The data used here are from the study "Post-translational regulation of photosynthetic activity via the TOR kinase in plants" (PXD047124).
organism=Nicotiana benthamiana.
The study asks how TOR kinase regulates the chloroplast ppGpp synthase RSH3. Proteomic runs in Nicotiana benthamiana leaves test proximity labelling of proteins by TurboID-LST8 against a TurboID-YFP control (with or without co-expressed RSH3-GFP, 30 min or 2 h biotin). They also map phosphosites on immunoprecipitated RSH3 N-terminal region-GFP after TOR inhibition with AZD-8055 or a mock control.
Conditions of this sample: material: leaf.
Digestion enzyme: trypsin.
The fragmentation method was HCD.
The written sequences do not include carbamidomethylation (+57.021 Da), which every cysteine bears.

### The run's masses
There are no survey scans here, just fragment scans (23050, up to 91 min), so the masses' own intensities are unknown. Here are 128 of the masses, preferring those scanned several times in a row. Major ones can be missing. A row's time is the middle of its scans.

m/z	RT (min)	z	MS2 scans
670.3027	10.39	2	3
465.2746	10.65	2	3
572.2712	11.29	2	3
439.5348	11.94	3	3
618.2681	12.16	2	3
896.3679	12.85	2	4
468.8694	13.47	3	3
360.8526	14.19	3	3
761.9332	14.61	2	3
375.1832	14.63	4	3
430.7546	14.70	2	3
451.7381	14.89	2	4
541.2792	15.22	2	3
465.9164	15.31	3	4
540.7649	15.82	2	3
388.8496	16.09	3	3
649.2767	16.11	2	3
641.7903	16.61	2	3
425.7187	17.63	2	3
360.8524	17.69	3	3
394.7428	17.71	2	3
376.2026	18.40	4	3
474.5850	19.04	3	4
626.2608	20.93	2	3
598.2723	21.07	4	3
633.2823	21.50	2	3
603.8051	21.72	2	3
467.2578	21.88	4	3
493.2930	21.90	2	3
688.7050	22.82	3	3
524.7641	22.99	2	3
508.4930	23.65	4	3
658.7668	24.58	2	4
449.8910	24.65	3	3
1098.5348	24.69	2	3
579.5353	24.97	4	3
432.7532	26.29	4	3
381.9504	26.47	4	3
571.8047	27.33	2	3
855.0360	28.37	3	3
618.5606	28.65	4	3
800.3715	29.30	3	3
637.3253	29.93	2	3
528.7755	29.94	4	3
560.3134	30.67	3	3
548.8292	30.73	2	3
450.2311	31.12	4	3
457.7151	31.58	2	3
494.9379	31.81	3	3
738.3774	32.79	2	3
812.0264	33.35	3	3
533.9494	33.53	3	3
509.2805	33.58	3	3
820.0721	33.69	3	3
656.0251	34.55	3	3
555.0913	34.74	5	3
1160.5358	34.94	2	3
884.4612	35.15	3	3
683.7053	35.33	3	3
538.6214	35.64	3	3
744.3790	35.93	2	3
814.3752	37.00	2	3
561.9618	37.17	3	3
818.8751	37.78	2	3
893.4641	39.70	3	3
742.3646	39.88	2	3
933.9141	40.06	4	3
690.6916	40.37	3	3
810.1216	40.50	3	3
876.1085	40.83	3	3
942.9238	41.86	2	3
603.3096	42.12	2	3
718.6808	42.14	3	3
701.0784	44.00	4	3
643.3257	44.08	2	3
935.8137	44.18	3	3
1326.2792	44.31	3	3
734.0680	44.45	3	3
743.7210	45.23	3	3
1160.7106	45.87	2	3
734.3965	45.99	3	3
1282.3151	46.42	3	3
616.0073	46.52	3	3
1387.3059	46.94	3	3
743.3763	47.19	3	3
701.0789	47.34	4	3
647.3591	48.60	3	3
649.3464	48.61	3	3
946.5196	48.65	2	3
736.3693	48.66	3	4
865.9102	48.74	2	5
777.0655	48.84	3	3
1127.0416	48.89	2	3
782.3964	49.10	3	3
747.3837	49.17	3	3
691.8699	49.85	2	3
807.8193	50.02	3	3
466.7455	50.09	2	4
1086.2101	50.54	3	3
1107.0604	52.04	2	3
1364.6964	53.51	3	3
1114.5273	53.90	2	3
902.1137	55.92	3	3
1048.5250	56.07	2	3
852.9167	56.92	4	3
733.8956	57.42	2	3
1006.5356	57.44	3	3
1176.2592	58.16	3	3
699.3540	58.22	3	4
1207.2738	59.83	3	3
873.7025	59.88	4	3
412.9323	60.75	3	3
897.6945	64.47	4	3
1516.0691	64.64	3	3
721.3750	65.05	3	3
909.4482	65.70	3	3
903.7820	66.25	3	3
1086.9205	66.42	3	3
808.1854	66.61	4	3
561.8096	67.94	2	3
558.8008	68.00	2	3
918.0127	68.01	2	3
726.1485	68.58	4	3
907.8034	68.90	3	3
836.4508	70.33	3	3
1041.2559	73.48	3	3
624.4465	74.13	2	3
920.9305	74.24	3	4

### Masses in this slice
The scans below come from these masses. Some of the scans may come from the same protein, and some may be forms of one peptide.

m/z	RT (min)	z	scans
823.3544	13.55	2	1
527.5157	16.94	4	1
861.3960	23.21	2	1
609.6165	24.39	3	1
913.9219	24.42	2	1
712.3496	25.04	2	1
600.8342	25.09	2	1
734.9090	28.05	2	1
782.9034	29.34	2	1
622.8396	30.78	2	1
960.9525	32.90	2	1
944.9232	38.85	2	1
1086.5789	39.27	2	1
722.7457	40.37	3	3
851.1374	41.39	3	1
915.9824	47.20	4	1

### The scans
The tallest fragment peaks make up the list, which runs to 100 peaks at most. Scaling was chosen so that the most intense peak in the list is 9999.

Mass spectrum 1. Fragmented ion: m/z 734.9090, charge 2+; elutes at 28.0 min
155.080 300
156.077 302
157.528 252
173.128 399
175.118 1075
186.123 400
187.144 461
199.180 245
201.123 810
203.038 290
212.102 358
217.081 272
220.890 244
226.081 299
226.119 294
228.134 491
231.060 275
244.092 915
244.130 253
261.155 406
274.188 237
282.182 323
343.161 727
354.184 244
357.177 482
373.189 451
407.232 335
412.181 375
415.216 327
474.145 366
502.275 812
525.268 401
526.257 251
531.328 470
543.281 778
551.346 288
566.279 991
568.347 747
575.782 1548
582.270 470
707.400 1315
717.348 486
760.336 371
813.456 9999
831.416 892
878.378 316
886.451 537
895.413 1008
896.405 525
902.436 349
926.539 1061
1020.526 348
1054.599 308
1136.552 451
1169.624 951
Candidate: ISVDQLPGQSGIVR - 0.99
From: Transcription elongation factor spt6 (LOC104249461, A0A1U7YJD0, Nicotiana sylvestris)
Marked peaks:
PG internal: 155.080
a2: 173.128
y1: 175.118
b2: 201.123
DQ internal: 244.092
y2: 274.188
b3-H2O: 282.182
VDQ internal: 343.161
DQL internal: 357.177
y8(2+): 407.232
b4: 415.216
b5-H2O: 525.268
y5: 531.328
b5: 543.281
y8: 813.456
y9: 926.539
y10: 1054.599
y11: 1169.624

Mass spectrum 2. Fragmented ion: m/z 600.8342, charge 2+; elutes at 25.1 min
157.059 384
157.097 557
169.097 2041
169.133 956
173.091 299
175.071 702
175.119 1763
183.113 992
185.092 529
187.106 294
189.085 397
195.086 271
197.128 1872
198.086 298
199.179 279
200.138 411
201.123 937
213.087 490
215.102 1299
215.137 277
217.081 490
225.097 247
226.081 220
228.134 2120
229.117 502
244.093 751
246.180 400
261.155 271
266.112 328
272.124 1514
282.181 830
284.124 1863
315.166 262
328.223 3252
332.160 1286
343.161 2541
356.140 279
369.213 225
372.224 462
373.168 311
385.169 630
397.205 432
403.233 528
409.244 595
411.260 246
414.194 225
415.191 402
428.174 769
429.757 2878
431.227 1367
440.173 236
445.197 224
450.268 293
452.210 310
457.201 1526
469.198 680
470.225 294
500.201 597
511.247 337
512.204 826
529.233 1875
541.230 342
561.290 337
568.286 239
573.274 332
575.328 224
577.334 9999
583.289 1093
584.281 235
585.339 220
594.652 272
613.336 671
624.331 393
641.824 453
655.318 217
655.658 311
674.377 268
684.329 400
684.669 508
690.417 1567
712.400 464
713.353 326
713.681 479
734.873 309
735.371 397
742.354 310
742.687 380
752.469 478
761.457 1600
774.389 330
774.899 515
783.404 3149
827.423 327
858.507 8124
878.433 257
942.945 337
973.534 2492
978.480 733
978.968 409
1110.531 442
Candidate: unidentified

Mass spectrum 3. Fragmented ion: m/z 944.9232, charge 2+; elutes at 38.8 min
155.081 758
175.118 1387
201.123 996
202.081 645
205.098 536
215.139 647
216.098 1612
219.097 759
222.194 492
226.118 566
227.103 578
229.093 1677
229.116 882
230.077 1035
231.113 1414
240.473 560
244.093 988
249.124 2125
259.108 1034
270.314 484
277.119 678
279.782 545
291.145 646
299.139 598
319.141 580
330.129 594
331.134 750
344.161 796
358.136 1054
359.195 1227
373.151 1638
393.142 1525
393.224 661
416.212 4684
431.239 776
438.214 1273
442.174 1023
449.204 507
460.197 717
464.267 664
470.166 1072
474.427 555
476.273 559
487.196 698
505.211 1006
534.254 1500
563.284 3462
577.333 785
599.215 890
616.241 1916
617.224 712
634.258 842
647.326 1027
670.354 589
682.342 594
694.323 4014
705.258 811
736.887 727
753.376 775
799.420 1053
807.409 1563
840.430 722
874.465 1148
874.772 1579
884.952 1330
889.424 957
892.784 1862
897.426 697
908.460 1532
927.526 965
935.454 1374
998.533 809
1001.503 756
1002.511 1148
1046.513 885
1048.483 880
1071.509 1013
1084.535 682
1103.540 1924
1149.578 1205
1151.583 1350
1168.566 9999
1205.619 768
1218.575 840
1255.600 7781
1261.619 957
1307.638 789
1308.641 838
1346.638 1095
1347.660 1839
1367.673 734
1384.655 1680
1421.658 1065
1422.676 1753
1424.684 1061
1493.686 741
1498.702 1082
Candidate: EFNNESPYTIMFGPDK - 0.99
From: Calnexin homolog 1-like (LOC104239286, A0A1U7Y0A6, Nicotiana sylvestris)
Marked peaks:
GP internal: 155.081
FG internal: 205.098
TI internal: 215.139
NE-CO internal: 216.098
NN internal: 229.093
NE internal: 244.093
a2: 249.124
b2-H2O: 259.108
b2: 277.119
NNE internal: 358.136
y3: 359.195
b3-H2O: 373.151
y4: 416.212
SPYT internal: 449.204
b4-H2O: 487.196
b4: 505.211
y5: 563.284
b5-H2O: 616.241
b5-NH3: 617.224
b5: 634.258
y6: 694.323
y7: 807.409
y8: 908.460
y9: 1071.509
y10: 1168.566
y11: 1255.600
y12: 1384.655
y13: 1498.702

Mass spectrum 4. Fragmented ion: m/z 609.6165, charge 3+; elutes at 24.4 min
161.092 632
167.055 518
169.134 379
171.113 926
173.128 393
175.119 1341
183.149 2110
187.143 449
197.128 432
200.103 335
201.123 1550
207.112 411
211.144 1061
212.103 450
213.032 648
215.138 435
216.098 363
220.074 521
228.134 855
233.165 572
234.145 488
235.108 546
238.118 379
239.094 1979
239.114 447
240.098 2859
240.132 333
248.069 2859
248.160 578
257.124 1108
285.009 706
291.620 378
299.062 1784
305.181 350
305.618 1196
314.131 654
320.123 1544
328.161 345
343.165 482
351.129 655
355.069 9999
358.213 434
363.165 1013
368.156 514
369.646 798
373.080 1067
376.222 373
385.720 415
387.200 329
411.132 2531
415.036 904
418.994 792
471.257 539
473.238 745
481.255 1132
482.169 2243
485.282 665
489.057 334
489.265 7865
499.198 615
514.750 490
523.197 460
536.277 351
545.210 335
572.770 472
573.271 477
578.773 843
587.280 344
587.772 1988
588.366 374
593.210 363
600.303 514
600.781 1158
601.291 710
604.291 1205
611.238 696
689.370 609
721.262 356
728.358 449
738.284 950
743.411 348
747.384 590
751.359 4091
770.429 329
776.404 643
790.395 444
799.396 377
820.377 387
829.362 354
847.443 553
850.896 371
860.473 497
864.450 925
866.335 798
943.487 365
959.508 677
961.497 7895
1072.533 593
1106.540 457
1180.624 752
Candidate: SCYAQQQPIFDPSASK - 0.99
From: Protein ASPARTIC PROTEASE IN GUARD CELL 2-like (LOC104232155, A0A1U7X9I0, Nicotiana sylvestris)
Marked peaks:
a2: 220.074
y2: 234.145
b2: 248.069
y3: 305.181
AQQ internal: 328.161
PIF internal: 358.213
YAQ internal: 363.165
b3: 411.132
y5-H2O: 471.257
PIFD internal: 473.238
y9(2+): 481.255
b4: 482.169
y5: 489.265
CYAQ internal: 523.197
y10-H2O(2+): 536.277
y11-H2O(2+): 600.303
y6: 604.291
b6-NH3: 721.262
b6: 738.284
y7: 751.359
y14(2+): 790.395
y8: 864.450
b7: 866.335
y9-H2O: 943.487
y9: 961.497
y10-NH3: 1072.533

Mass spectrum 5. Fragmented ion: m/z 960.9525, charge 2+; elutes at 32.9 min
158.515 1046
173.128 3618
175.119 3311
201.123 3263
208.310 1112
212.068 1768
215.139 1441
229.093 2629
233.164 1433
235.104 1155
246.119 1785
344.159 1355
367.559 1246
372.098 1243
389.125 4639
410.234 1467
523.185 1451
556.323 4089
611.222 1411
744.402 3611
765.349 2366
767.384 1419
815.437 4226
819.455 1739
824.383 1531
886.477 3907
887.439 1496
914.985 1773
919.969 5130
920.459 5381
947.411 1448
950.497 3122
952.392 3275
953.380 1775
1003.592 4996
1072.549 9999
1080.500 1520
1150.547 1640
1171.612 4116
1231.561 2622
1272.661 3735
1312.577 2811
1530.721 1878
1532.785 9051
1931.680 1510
Candidate: NNCPYTVWAASTPIGGGR - 0.99
From: Osmotin (AP24, P14170, Nicotiana tabacum)
Marked peaks:
TV-CO internal: 173.128
y1: 175.119
TV internal: 201.123
b2-NH3: 212.068
b2: 229.093
b3-NH3: 372.098
b3: 389.125
y6: 556.323
y8: 744.402
y9: 815.437
y10: 886.477
y11: 1072.549
y12: 1171.612
y13: 1272.661
y15: 1532.785

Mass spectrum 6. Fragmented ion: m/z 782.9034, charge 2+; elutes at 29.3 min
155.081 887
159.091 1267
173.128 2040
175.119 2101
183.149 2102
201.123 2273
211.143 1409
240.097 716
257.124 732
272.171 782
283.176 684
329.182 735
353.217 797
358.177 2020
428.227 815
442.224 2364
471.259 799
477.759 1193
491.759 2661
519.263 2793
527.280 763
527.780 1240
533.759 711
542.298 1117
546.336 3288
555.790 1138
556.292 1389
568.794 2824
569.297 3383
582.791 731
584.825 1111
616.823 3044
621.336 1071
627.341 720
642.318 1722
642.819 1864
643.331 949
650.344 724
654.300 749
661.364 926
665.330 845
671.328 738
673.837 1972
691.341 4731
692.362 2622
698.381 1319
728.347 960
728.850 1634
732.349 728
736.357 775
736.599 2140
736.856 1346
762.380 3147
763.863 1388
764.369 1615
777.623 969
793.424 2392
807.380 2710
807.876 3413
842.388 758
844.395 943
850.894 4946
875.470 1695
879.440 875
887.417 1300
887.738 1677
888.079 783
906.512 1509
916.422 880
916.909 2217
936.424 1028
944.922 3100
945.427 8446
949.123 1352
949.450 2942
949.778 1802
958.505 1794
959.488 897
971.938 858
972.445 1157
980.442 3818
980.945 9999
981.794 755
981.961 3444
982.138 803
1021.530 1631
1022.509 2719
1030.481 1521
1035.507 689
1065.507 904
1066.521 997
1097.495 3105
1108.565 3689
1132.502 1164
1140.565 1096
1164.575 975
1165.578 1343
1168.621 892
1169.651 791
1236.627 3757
Candidate: SLQQSDLTATMLTR - 0.90
From: Uncharacterized protein LOC104233745 isoform X1 (LOC104233745, A0A1U7XEV8, Nicotiana sylvestris)
Marked peaks:
a2: 173.128
y1: 175.119
b2: 201.123
b3: 329.182
y5: 621.336
y12-H2O(2+): 673.837
y7: 793.424
y8: 906.512
y9: 1021.530
y10: 1108.565
y11: 1236.627

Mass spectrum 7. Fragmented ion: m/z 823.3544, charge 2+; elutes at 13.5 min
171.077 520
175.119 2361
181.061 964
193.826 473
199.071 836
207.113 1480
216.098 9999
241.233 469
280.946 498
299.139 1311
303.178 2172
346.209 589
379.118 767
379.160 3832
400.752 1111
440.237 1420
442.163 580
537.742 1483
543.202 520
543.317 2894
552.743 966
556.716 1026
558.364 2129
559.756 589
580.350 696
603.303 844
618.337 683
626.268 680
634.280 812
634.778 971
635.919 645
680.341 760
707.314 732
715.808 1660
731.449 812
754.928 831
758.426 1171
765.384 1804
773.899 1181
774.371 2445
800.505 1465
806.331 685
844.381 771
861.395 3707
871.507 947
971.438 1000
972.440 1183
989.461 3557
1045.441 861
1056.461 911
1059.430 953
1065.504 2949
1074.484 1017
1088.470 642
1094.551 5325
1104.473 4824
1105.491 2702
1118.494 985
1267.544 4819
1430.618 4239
Candidate: SQYYDQSGNYHQR - 0.99
From: Uncharacterized protein LOC104233745 isoform X1 (LOC104233745, A0A1U7XEV8, Nicotiana sylvestris)
Marked peaks:
y1: 175.119
b2-NH3: 199.071
b2: 216.098
y2: 303.178
b3: 379.160
y3: 440.237
YYD internal: 442.163
y9(2+): 552.743
y4: 603.303
y10(2+): 634.280
y10(2+) 13C: 634.778
y11(2+): 715.808
y6: 774.371
y7-NH3: 844.381
y7: 861.395
y8-H2O: 971.438
y8-NH3: 972.440
y8: 989.461
y9: 1104.473
y10: 1267.544
y11: 1430.618

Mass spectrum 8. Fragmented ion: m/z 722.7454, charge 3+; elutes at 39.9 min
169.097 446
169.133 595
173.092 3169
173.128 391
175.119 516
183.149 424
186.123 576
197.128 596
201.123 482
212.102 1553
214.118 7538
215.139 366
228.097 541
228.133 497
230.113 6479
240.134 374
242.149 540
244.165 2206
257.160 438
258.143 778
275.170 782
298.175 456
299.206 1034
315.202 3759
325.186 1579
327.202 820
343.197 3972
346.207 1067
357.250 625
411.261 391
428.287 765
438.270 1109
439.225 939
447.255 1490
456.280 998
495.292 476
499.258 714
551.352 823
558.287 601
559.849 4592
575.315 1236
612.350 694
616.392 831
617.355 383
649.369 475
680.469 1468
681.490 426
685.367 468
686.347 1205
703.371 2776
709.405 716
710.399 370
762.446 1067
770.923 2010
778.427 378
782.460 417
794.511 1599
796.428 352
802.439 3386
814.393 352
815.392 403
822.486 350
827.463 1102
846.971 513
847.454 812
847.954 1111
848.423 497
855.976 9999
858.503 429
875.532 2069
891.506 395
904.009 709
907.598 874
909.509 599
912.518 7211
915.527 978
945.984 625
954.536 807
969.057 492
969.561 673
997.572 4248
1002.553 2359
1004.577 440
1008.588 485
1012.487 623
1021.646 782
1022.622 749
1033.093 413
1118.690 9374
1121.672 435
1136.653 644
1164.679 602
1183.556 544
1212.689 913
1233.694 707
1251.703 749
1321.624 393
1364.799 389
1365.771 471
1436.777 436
Candidate: TAGLIGLGRDPLSIVQQTAQK - 0.99
From: Protein ASPARTIC PROTEASE IN GUARD CELL 2-like (LOC104232155, A0A1U7X9I0, Nicotiana sylvestris)
Marked peaks:
b2: 173.092
LS-CO internal: 173.128
LS internal: 201.123
b3-H2O: 212.102
VQ internal: 228.133
b3: 230.113
AGL internal: 242.149
y2-H2O: 257.160
y2-NH3: 258.143
y2: 275.170
PLS internal: 298.175
a4: 315.202
b4-H2O: 325.186
b4: 343.197
y3: 346.207
PLSI internal: 411.261
a5: 428.287
b5-H2O: 438.270
y4: 447.255
b5: 456.280
b6-H2O: 495.292
y5-NH3: 558.287
y5: 575.315
b13-H2O(2+): 617.355
y6-H2O: 685.367
y6-NH3: 686.347
y6: 703.371
y14(2+): 770.923
y7: 802.439
b9-NH3: 822.486
y15(2+): 827.463
y16-H2O(2+): 846.971
y16(2+): 855.976
y17-NH3(2+): 904.009
y17(2+): 912.518
y8: 915.527
b10: 954.536
y18(2+): 969.057
y18(2+) 13C: 969.561
y19(2+): 997.572
y9: 1002.553
y20(2+): 1033.093
b12: 1164.679
y11: 1212.689
b13-H2O: 1233.694
b13: 1251.703

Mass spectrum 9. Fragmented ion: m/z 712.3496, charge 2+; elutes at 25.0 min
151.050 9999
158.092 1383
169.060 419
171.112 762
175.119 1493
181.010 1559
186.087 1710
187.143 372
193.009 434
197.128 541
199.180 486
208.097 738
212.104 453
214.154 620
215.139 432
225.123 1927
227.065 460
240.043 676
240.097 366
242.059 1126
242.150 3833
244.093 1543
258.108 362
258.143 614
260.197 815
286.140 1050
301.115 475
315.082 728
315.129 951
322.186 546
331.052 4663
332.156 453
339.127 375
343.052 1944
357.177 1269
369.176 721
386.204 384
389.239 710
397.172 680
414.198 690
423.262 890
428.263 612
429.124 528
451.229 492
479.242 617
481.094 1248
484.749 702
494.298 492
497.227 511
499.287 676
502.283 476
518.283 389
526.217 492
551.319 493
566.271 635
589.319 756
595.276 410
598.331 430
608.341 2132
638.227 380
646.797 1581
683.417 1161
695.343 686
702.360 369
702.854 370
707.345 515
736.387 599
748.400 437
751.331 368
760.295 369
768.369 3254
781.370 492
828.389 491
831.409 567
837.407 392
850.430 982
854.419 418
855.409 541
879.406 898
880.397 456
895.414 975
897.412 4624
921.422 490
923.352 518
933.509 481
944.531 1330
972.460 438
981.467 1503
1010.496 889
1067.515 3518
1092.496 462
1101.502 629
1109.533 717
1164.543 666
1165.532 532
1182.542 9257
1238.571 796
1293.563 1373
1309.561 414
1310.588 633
Candidate: LQDGLECGGAYLK - 0.99
From: Calnexin homolog 1-like (LOC104239286, A0A1U7Y0A6, Nicotiana sylvestris)
Marked peaks:
GGA internal: 186.087
a2: 214.154
b2-NH3: 225.123
b2: 242.150
y2: 260.197
DGL internal: 286.140
QDG internal: 301.115
b3: 357.177
a4: 386.204
b4-NH3: 397.172
b4: 414.198
y3: 423.262
y4: 494.298
y5: 551.319
y6: 608.341
y12-H2O(2+): 646.797
y7: 768.369
y8-H2O: 879.406
y8: 897.412
y9: 1010.496
y10: 1067.515
y11-H2O: 1164.543
y11: 1182.542

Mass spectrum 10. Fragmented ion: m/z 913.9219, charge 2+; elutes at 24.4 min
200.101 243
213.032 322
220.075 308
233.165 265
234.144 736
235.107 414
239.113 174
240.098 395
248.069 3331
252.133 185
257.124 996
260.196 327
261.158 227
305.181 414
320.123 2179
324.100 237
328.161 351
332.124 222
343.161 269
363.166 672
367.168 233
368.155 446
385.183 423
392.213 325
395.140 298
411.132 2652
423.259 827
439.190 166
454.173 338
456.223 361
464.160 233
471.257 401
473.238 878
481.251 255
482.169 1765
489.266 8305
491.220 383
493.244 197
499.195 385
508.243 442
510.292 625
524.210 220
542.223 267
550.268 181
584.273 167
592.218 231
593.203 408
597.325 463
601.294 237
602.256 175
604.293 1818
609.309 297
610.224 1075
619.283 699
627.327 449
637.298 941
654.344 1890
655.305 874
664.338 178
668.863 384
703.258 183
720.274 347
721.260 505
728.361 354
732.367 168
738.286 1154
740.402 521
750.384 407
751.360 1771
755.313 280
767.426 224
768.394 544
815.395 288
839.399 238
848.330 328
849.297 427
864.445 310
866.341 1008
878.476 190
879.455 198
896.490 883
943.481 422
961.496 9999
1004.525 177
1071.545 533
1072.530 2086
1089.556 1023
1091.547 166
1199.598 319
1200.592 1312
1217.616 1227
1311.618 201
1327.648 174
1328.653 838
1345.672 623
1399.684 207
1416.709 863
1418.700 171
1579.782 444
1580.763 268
Same neutral mass as scan 4, in a different charge state and at about the same time. Shared peaks include that scan's y2, y3, y5, y6, y7, y8, y9 and y9(2+).
Candidate: SCYAQQQPIFDPSASK - 0.99
From: Protein ASPARTIC PROTEASE IN GUARD CELL 2-like (LOC104232155, A0A1U7X9I0, Nicotiana sylvestris)
Marked peaks:
AQ internal: 200.101
a2: 220.075
IF-CO internal: 233.165
y2: 234.144
YA internal: 235.107
b2: 248.069
QQ internal: 257.124
IF internal: 261.158
y3: 305.181
CY internal: 324.100
AQQ internal: 328.161
PSAS internal: 343.161
YAQ internal: 363.166
QQQ internal: 385.183
y4: 392.213
CYA internal: 395.140
b3: 411.132
a4: 454.173
AQQQ internal: 456.223
b4-H2O: 464.160
y5-H2O: 471.257
PIFD internal: 473.238
y9(2+): 481.251
b4: 482.169
y5: 489.266
b5-H2O: 592.218
b5-NH3: 593.203
y6: 604.293
y11(2+): 609.309
b5: 610.224
y12-H2O(2+): 664.338
b6-H2O: 720.274
b6-NH3: 721.260
b6: 738.286
y7: 751.360
b7-H2O: 848.330
y8: 864.445
b7: 866.341
y9-H2O: 943.481
y9: 961.496
y10-H2O: 1071.545
y10-NH3: 1072.530
y10: 1089.556
y11-H2O: 1199.598
y11-NH3: 1200.592
y11: 1217.616
y12-NH3: 1328.653
y12: 1345.672
y13-NH3: 1399.684
y13: 1416.709
y14: 1579.782

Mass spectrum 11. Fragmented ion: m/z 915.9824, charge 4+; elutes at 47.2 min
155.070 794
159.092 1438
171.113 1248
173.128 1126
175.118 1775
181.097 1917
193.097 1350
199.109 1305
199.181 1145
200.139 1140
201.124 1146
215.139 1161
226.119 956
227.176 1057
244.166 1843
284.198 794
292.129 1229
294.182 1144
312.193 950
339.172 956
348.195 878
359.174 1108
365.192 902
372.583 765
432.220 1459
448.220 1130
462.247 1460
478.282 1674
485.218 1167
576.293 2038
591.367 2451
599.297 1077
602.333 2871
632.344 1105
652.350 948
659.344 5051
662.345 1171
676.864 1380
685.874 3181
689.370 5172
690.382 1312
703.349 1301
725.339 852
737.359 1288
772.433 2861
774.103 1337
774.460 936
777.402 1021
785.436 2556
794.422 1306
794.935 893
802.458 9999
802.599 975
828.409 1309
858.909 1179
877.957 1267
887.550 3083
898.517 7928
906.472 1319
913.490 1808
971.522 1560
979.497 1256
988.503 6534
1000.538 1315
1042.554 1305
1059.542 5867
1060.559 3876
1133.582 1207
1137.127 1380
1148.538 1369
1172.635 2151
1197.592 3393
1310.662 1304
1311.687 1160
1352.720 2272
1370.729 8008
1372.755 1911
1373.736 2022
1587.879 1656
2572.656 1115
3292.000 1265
Candidate: FTQANSEVSALLGRIPSAVGYQPTLATDLGGLQER selected as M+1 - 0.90
From: ATP synthase subunit beta (LOC104222954, A0A1U7W1V5, Nicotiana sylvestris)
Marked peaks:
y1: 175.118
LLG internal: 284.198
PTL-H2O internal: 294.182
PTL internal: 312.193
b3-H2O: 359.174
y3: 432.220
b4: 448.220
y5: 602.333
y6: 659.344
y13-H2O(2+): 676.864
y13(2+): 685.874
y7: 772.433
b15-H2O(2+): 785.436
b15(2+): 794.422
b17-NH3(2+): 877.957
b18-NH3(2+): 913.490
b19(2+): 971.522
y19-H2O(2+): 979.497
y9: 988.503
y10: 1059.542
b11: 1148.538
y11: 1172.635
y13-H2O: 1352.720
y13: 1370.729
b15: 1587.879

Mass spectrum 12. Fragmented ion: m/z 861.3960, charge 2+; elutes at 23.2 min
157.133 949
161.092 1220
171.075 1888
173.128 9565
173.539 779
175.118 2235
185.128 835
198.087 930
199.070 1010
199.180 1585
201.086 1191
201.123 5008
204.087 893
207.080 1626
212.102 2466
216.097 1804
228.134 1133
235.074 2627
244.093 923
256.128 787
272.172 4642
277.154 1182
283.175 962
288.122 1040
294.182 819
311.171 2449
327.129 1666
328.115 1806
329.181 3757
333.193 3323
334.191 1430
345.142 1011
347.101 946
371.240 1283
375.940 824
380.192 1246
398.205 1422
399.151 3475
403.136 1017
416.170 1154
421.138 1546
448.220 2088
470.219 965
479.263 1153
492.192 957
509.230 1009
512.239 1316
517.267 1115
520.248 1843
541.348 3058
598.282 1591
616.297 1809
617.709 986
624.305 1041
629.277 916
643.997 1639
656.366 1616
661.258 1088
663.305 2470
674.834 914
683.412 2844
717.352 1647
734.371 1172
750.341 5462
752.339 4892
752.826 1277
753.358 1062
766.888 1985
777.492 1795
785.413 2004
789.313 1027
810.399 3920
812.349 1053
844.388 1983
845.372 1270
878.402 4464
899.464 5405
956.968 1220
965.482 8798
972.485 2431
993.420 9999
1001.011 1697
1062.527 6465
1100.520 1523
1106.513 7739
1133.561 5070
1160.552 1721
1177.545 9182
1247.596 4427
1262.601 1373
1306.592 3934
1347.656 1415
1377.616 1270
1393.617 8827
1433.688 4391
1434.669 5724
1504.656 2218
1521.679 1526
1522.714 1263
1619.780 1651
Candidate: TVQSEALDQSSQDWK - 0.90
From: RNA helicase (LOC107762362, A0A1S3X8T3, Nicotiana tabacum)
Marked peaks:
a2: 173.128
b2: 201.123
b3-H2O: 311.171
QSE-H2O internal: 327.129
b3: 329.181
y2: 333.193
QSE internal: 345.142
b4-H2O: 398.205
y3: 448.220
b6-H2O: 598.282
b6: 616.297
y5: 663.305
y6: 750.341
y13-H2O(2+): 752.339
y13-NH3(2+): 752.826
y7: 878.402
y8: 993.420
y9: 1106.513
y10: 1177.545
y11: 1306.592
y12: 1393.617
y13-NH3: 1504.656
y13: 1521.679
Further peaks fit a co-eluting peptide: M(ox)SGECAPNVSVSVSTSHTTISGGGSR, 3+, precursor 861.06. Ions: y1 175.118, b2 235.074, b4 421.138, y6 520.248, y10 972.485, y13 1247.596, y15 1433.688

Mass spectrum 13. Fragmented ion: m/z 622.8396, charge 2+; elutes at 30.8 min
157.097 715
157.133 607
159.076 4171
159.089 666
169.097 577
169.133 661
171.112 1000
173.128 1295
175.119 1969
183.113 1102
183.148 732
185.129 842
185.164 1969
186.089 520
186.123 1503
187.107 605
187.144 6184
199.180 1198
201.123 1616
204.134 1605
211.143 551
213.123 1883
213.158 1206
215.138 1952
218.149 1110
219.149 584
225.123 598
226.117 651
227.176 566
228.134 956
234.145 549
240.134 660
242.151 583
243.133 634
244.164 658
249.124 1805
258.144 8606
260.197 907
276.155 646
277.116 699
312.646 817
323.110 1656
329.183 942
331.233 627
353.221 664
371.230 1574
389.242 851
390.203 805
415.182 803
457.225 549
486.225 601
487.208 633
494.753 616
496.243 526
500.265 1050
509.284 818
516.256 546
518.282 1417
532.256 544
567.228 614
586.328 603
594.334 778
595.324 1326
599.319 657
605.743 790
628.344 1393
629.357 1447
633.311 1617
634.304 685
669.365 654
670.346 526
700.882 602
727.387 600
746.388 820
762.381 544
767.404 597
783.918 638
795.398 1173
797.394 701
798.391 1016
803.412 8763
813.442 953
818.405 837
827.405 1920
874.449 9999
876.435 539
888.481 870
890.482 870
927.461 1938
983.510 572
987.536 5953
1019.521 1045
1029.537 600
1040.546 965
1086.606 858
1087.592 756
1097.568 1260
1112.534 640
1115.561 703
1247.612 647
Candidate: SAVLAGIDELEK - 0.99
From: Uncharacterized protein LOC104233745 isoform X1 (LOC104233745, A0A1U7XEV8, Nicotiana sylvestris)
Marked peaks:
b2: 159.076
b3-H2O: 240.134
LAG internal: 242.151
b3: 258.144
y2: 276.155
b4-H2O: 353.221
b4: 371.230
y3: 389.242
GIDE internal: 415.182
y4-H2O: 500.265
y4: 518.282
y5: 633.311
y6: 746.388
y7: 803.412
y8: 874.449
y9: 987.536
y10: 1086.606

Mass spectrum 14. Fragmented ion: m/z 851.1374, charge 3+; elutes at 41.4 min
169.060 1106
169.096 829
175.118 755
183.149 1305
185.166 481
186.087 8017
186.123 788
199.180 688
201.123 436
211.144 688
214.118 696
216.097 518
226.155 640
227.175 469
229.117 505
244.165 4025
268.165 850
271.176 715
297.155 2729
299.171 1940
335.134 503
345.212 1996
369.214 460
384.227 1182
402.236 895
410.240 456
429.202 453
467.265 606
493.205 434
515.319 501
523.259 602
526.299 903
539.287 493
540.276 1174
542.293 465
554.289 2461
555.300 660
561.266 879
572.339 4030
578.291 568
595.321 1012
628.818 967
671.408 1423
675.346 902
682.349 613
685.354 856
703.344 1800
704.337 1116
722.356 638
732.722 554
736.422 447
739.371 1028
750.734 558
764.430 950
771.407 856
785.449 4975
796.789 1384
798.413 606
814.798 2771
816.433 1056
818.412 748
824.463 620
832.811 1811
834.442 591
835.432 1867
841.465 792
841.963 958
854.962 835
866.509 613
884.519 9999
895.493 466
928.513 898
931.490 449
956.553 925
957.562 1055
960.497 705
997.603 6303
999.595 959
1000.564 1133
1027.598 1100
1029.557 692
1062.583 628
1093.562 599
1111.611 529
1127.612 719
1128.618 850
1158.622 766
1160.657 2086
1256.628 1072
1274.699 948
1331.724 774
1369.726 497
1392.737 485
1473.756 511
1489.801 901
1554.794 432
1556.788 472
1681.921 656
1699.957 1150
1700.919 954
Candidate: ANLPAQSGLPLGTGNYIVNVGLGTPK - 0.99
From: Protein ASPARTIC PROTEASE IN GUARD CELL 2-like (LOC104232155, A0A1U7X9I0, Nicotiana sylvestris)
Marked peaks:
b2-NH3: 169.060
PA internal: 169.096
LP-CO internal: 183.149
b2: 186.087
VN-CO internal: 186.123
LP internal: 211.144
VN internal: 214.118
QS internal: 216.097
y2-H2O: 226.155
y2: 244.165
GLP internal: 268.165
a3: 271.176
PAQ internal: 297.155
b3: 299.171
GNY internal: 335.134
y3: 345.212
PLGT internal: 369.214
y4-H2O: 384.227
y4: 402.236
LPAQ internal: 410.240
b5: 467.265
y5: 515.319
PLGTGN internal: 540.276
PAQSGL internal: 554.289
y6: 572.339
b6-NH3: 578.291
b6: 595.321
y7: 671.408
b7: 682.349
b8-NH3: 722.356
b8: 739.371
y8: 785.449
b9-H2O: 834.442
b9-NH3: 835.432
y17-H2O(2+): 841.465
y17-NH3(2+): 841.963
y9-H2O: 866.509
y9: 884.519
b10-H2O: 931.490
y10: 997.603
b11: 1062.583
y11: 1160.657
y12: 1274.699
y13: 1331.724
y15: 1489.801
b16: 1554.794
y17-H2O: 1681.921
y17: 1699.957

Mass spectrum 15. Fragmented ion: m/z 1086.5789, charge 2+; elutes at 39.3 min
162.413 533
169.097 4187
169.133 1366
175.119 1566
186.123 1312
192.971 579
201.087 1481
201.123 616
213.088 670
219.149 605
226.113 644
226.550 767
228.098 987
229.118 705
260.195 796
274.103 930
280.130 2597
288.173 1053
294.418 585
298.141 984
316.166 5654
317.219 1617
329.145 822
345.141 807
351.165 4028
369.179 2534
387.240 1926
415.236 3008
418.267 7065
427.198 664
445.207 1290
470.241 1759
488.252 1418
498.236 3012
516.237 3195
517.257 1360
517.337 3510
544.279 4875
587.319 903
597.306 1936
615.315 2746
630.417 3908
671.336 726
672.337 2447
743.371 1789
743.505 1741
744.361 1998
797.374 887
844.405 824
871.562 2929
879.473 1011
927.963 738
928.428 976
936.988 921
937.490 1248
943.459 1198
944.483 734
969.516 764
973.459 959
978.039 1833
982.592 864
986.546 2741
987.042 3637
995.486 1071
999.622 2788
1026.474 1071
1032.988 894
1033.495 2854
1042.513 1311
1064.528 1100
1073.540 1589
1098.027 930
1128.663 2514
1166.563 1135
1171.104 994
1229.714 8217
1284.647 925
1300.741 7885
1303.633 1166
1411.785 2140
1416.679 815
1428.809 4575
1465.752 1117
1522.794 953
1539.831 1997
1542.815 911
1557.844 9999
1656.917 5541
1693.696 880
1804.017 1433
Candidate: EAPAFVEQATEQQIIVTGIK - 0.50; else EAPAFVEQATEQQILVTGIK - 0.50
From: ATP synthase subunit beta (LOC104222954, A0A1U7W1V5, Nicotiana sylvestris)
Marked peaks, assuming the first:
AP internal: 169.097
b2: 201.087
VT internal: 201.123
VE internal: 229.118
y2: 260.195
b3-H2O: 280.130
b3: 298.141
PAF internal: 316.166
y3: 317.219
EQA internal: 329.145
b4-H2O: 351.165
b4: 369.179
PAFV internal: 415.236
y4: 418.267
b5-H2O: 498.236
y5: 517.337
PAFVE internal: 544.279
a6: 587.319
b6-H2O: 597.306
b6: 615.315
y6: 630.417
PAFVEQ internal: 672.337
y7: 743.505
b7: 744.361
y8: 871.562
b9: 943.459
y18-NH3(2+): 978.039
y9-NH3: 982.592
y18(2+): 986.546
y18(2+) 13C: 987.042
y9: 999.622
y10: 1128.663
y11: 1229.714
y12: 1300.741
y13-NH3: 1411.785
y13: 1428.809
y14-H2O: 1539.831
y14: 1557.844
y15: 1656.917

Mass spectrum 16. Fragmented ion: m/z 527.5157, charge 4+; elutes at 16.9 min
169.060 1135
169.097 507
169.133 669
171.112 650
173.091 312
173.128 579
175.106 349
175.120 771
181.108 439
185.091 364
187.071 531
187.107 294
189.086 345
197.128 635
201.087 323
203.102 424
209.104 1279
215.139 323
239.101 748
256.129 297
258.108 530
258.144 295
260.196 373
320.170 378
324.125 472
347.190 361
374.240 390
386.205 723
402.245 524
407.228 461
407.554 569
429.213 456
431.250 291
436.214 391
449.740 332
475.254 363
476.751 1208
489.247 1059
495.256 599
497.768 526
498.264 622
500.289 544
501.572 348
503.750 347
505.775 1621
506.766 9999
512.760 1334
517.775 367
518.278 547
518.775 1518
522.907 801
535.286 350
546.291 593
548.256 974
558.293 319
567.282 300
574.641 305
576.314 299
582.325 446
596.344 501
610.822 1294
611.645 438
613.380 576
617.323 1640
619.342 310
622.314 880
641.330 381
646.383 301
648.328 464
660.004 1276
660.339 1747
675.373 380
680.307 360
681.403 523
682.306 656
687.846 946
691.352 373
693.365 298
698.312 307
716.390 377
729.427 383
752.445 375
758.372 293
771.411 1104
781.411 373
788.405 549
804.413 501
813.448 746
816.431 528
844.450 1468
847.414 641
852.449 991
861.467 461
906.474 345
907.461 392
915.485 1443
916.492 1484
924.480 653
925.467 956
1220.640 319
Candidate: (ac)-SGAEEDKKPAGDQAGHINLK - 0.90
From: Small ubiquitin-related modifier (LOC104215420, A0A1U7VAY1, Nicotiana sylvestris)
Marked peaks:
b2-H2O: 169.060
b2: 187.071
b3: 258.108
y2: 260.196
y3: 374.240
y12(3+): 407.554
y19(4+): 495.256
y9(2+): 498.264
y10-H2O(2+): 517.775
b11-NH3(2+): 548.256
y12(2+): 610.822
y17(3+): 617.323
y19(3+): 660.004
y19(3+) 13C: 660.339
y6: 681.403
y7: 752.445
y16-NH3(2+): 852.449
y17(2+): 925.467
y12: 1220.640

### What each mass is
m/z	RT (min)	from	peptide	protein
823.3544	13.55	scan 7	SQYYDQSGNYHQR	Uncharacterized protein LOC104233745 isoform X1 (A0A1U7XEV8)
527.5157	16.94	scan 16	(ac)-SGAEEDKKPAGDQAGHINLK	Small ubiquitin-related modifier (A0A1U7VAY1)
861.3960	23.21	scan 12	TVQSEALDQSSQDWK	RNA helicase (A0A1S3X8T3)
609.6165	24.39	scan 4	SCYAQQQPIFDPSASK	Protein ASPARTIC PROTEASE IN GUARD CELL 2-like (A0A1U7X9I0)
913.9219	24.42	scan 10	SCYAQQQPIFDPSASK	Protein ASPARTIC PROTEASE IN GUARD CELL 2-like (A0A1U7X9I0)
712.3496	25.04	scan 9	LQDGLECGGAYLK	Calnexin homolog 1-like (A0A1U7Y0A6)
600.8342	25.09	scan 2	no label	-
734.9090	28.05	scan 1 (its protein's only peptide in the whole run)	ISVDQLPGQSGIVR	Transcription elongation factor spt6 (A0A1U7YJD0) (rests on one peptide)
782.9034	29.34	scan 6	SLQQSDLTATMLTR	Uncharacterized protein LOC104233745 isoform X1 (A0A1U7XEV8)
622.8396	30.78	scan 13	SAVLAGIDELEK	Uncharacterized protein LOC104233745 isoform X1 (A0A1U7XEV8)
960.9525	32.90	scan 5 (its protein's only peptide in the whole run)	NNCPYTVWAASTPIGGGR	AP24 (rests on one peptide)
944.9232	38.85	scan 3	EFNNESPYTIMFGPDK	Calnexin homolog 1-like (A0A1U7Y0A6)
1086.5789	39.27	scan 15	EAPAFVEQATEQQIIVTGIK (I or L uncertain)	ATP synthase subunit beta (A0A1U7W1V5)
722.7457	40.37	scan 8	TAGLIGLGRDPLSIVQQTAQK	Protein ASPARTIC PROTEASE IN GUARD CELL 2-like (A0A1U7X9I0)
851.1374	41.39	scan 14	ANLPAQSGLPLGTGNYIVNVGLGTPK	Protein ASPARTIC PROTEASE IN GUARD CELL 2-like (A0A1U7X9I0)
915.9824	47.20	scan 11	FTQANSEVSALLGRIPSAVGYQPTLATDLGGLQER selected as M+1	ATP synthase subunit beta (A0A1U7W1V5)

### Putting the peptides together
- Scans 3 and 9: 2 peptides of Calnexin homolog 1-like (LOC104239286, A0A1U7Y0A6, Nicotiana sylvestris). These scans cover residues 104-116 and 129-144 of its 539 residues.
- Scans 4, 8, 10 and 14: 3 peptides of Protein ASPARTIC PROTEASE IN GUARD CELL 2-like (LOC104232155, A0A1U7X9I0, Nicotiana sylvestris). These scans cover residues 152-177, 201-216 and 293-313 of its 515 residues.
- Scans 6, 7 and 13: 3 peptides of Uncharacterized protein LOC104233745 isoform X1 (LOC104233745, A0A1U7XEV8, Nicotiana sylvestris). These scans cover residues 57-68, 129-142 and 388-400 of its 437 residues.
- Scans 11 and 15: 2 peptides of ATP synthase subunit beta (LOC104222954, A0A1U7W1V5, Nicotiana sylvestris). These scans cover residues 198-217 and 342-376 of its 560 residues.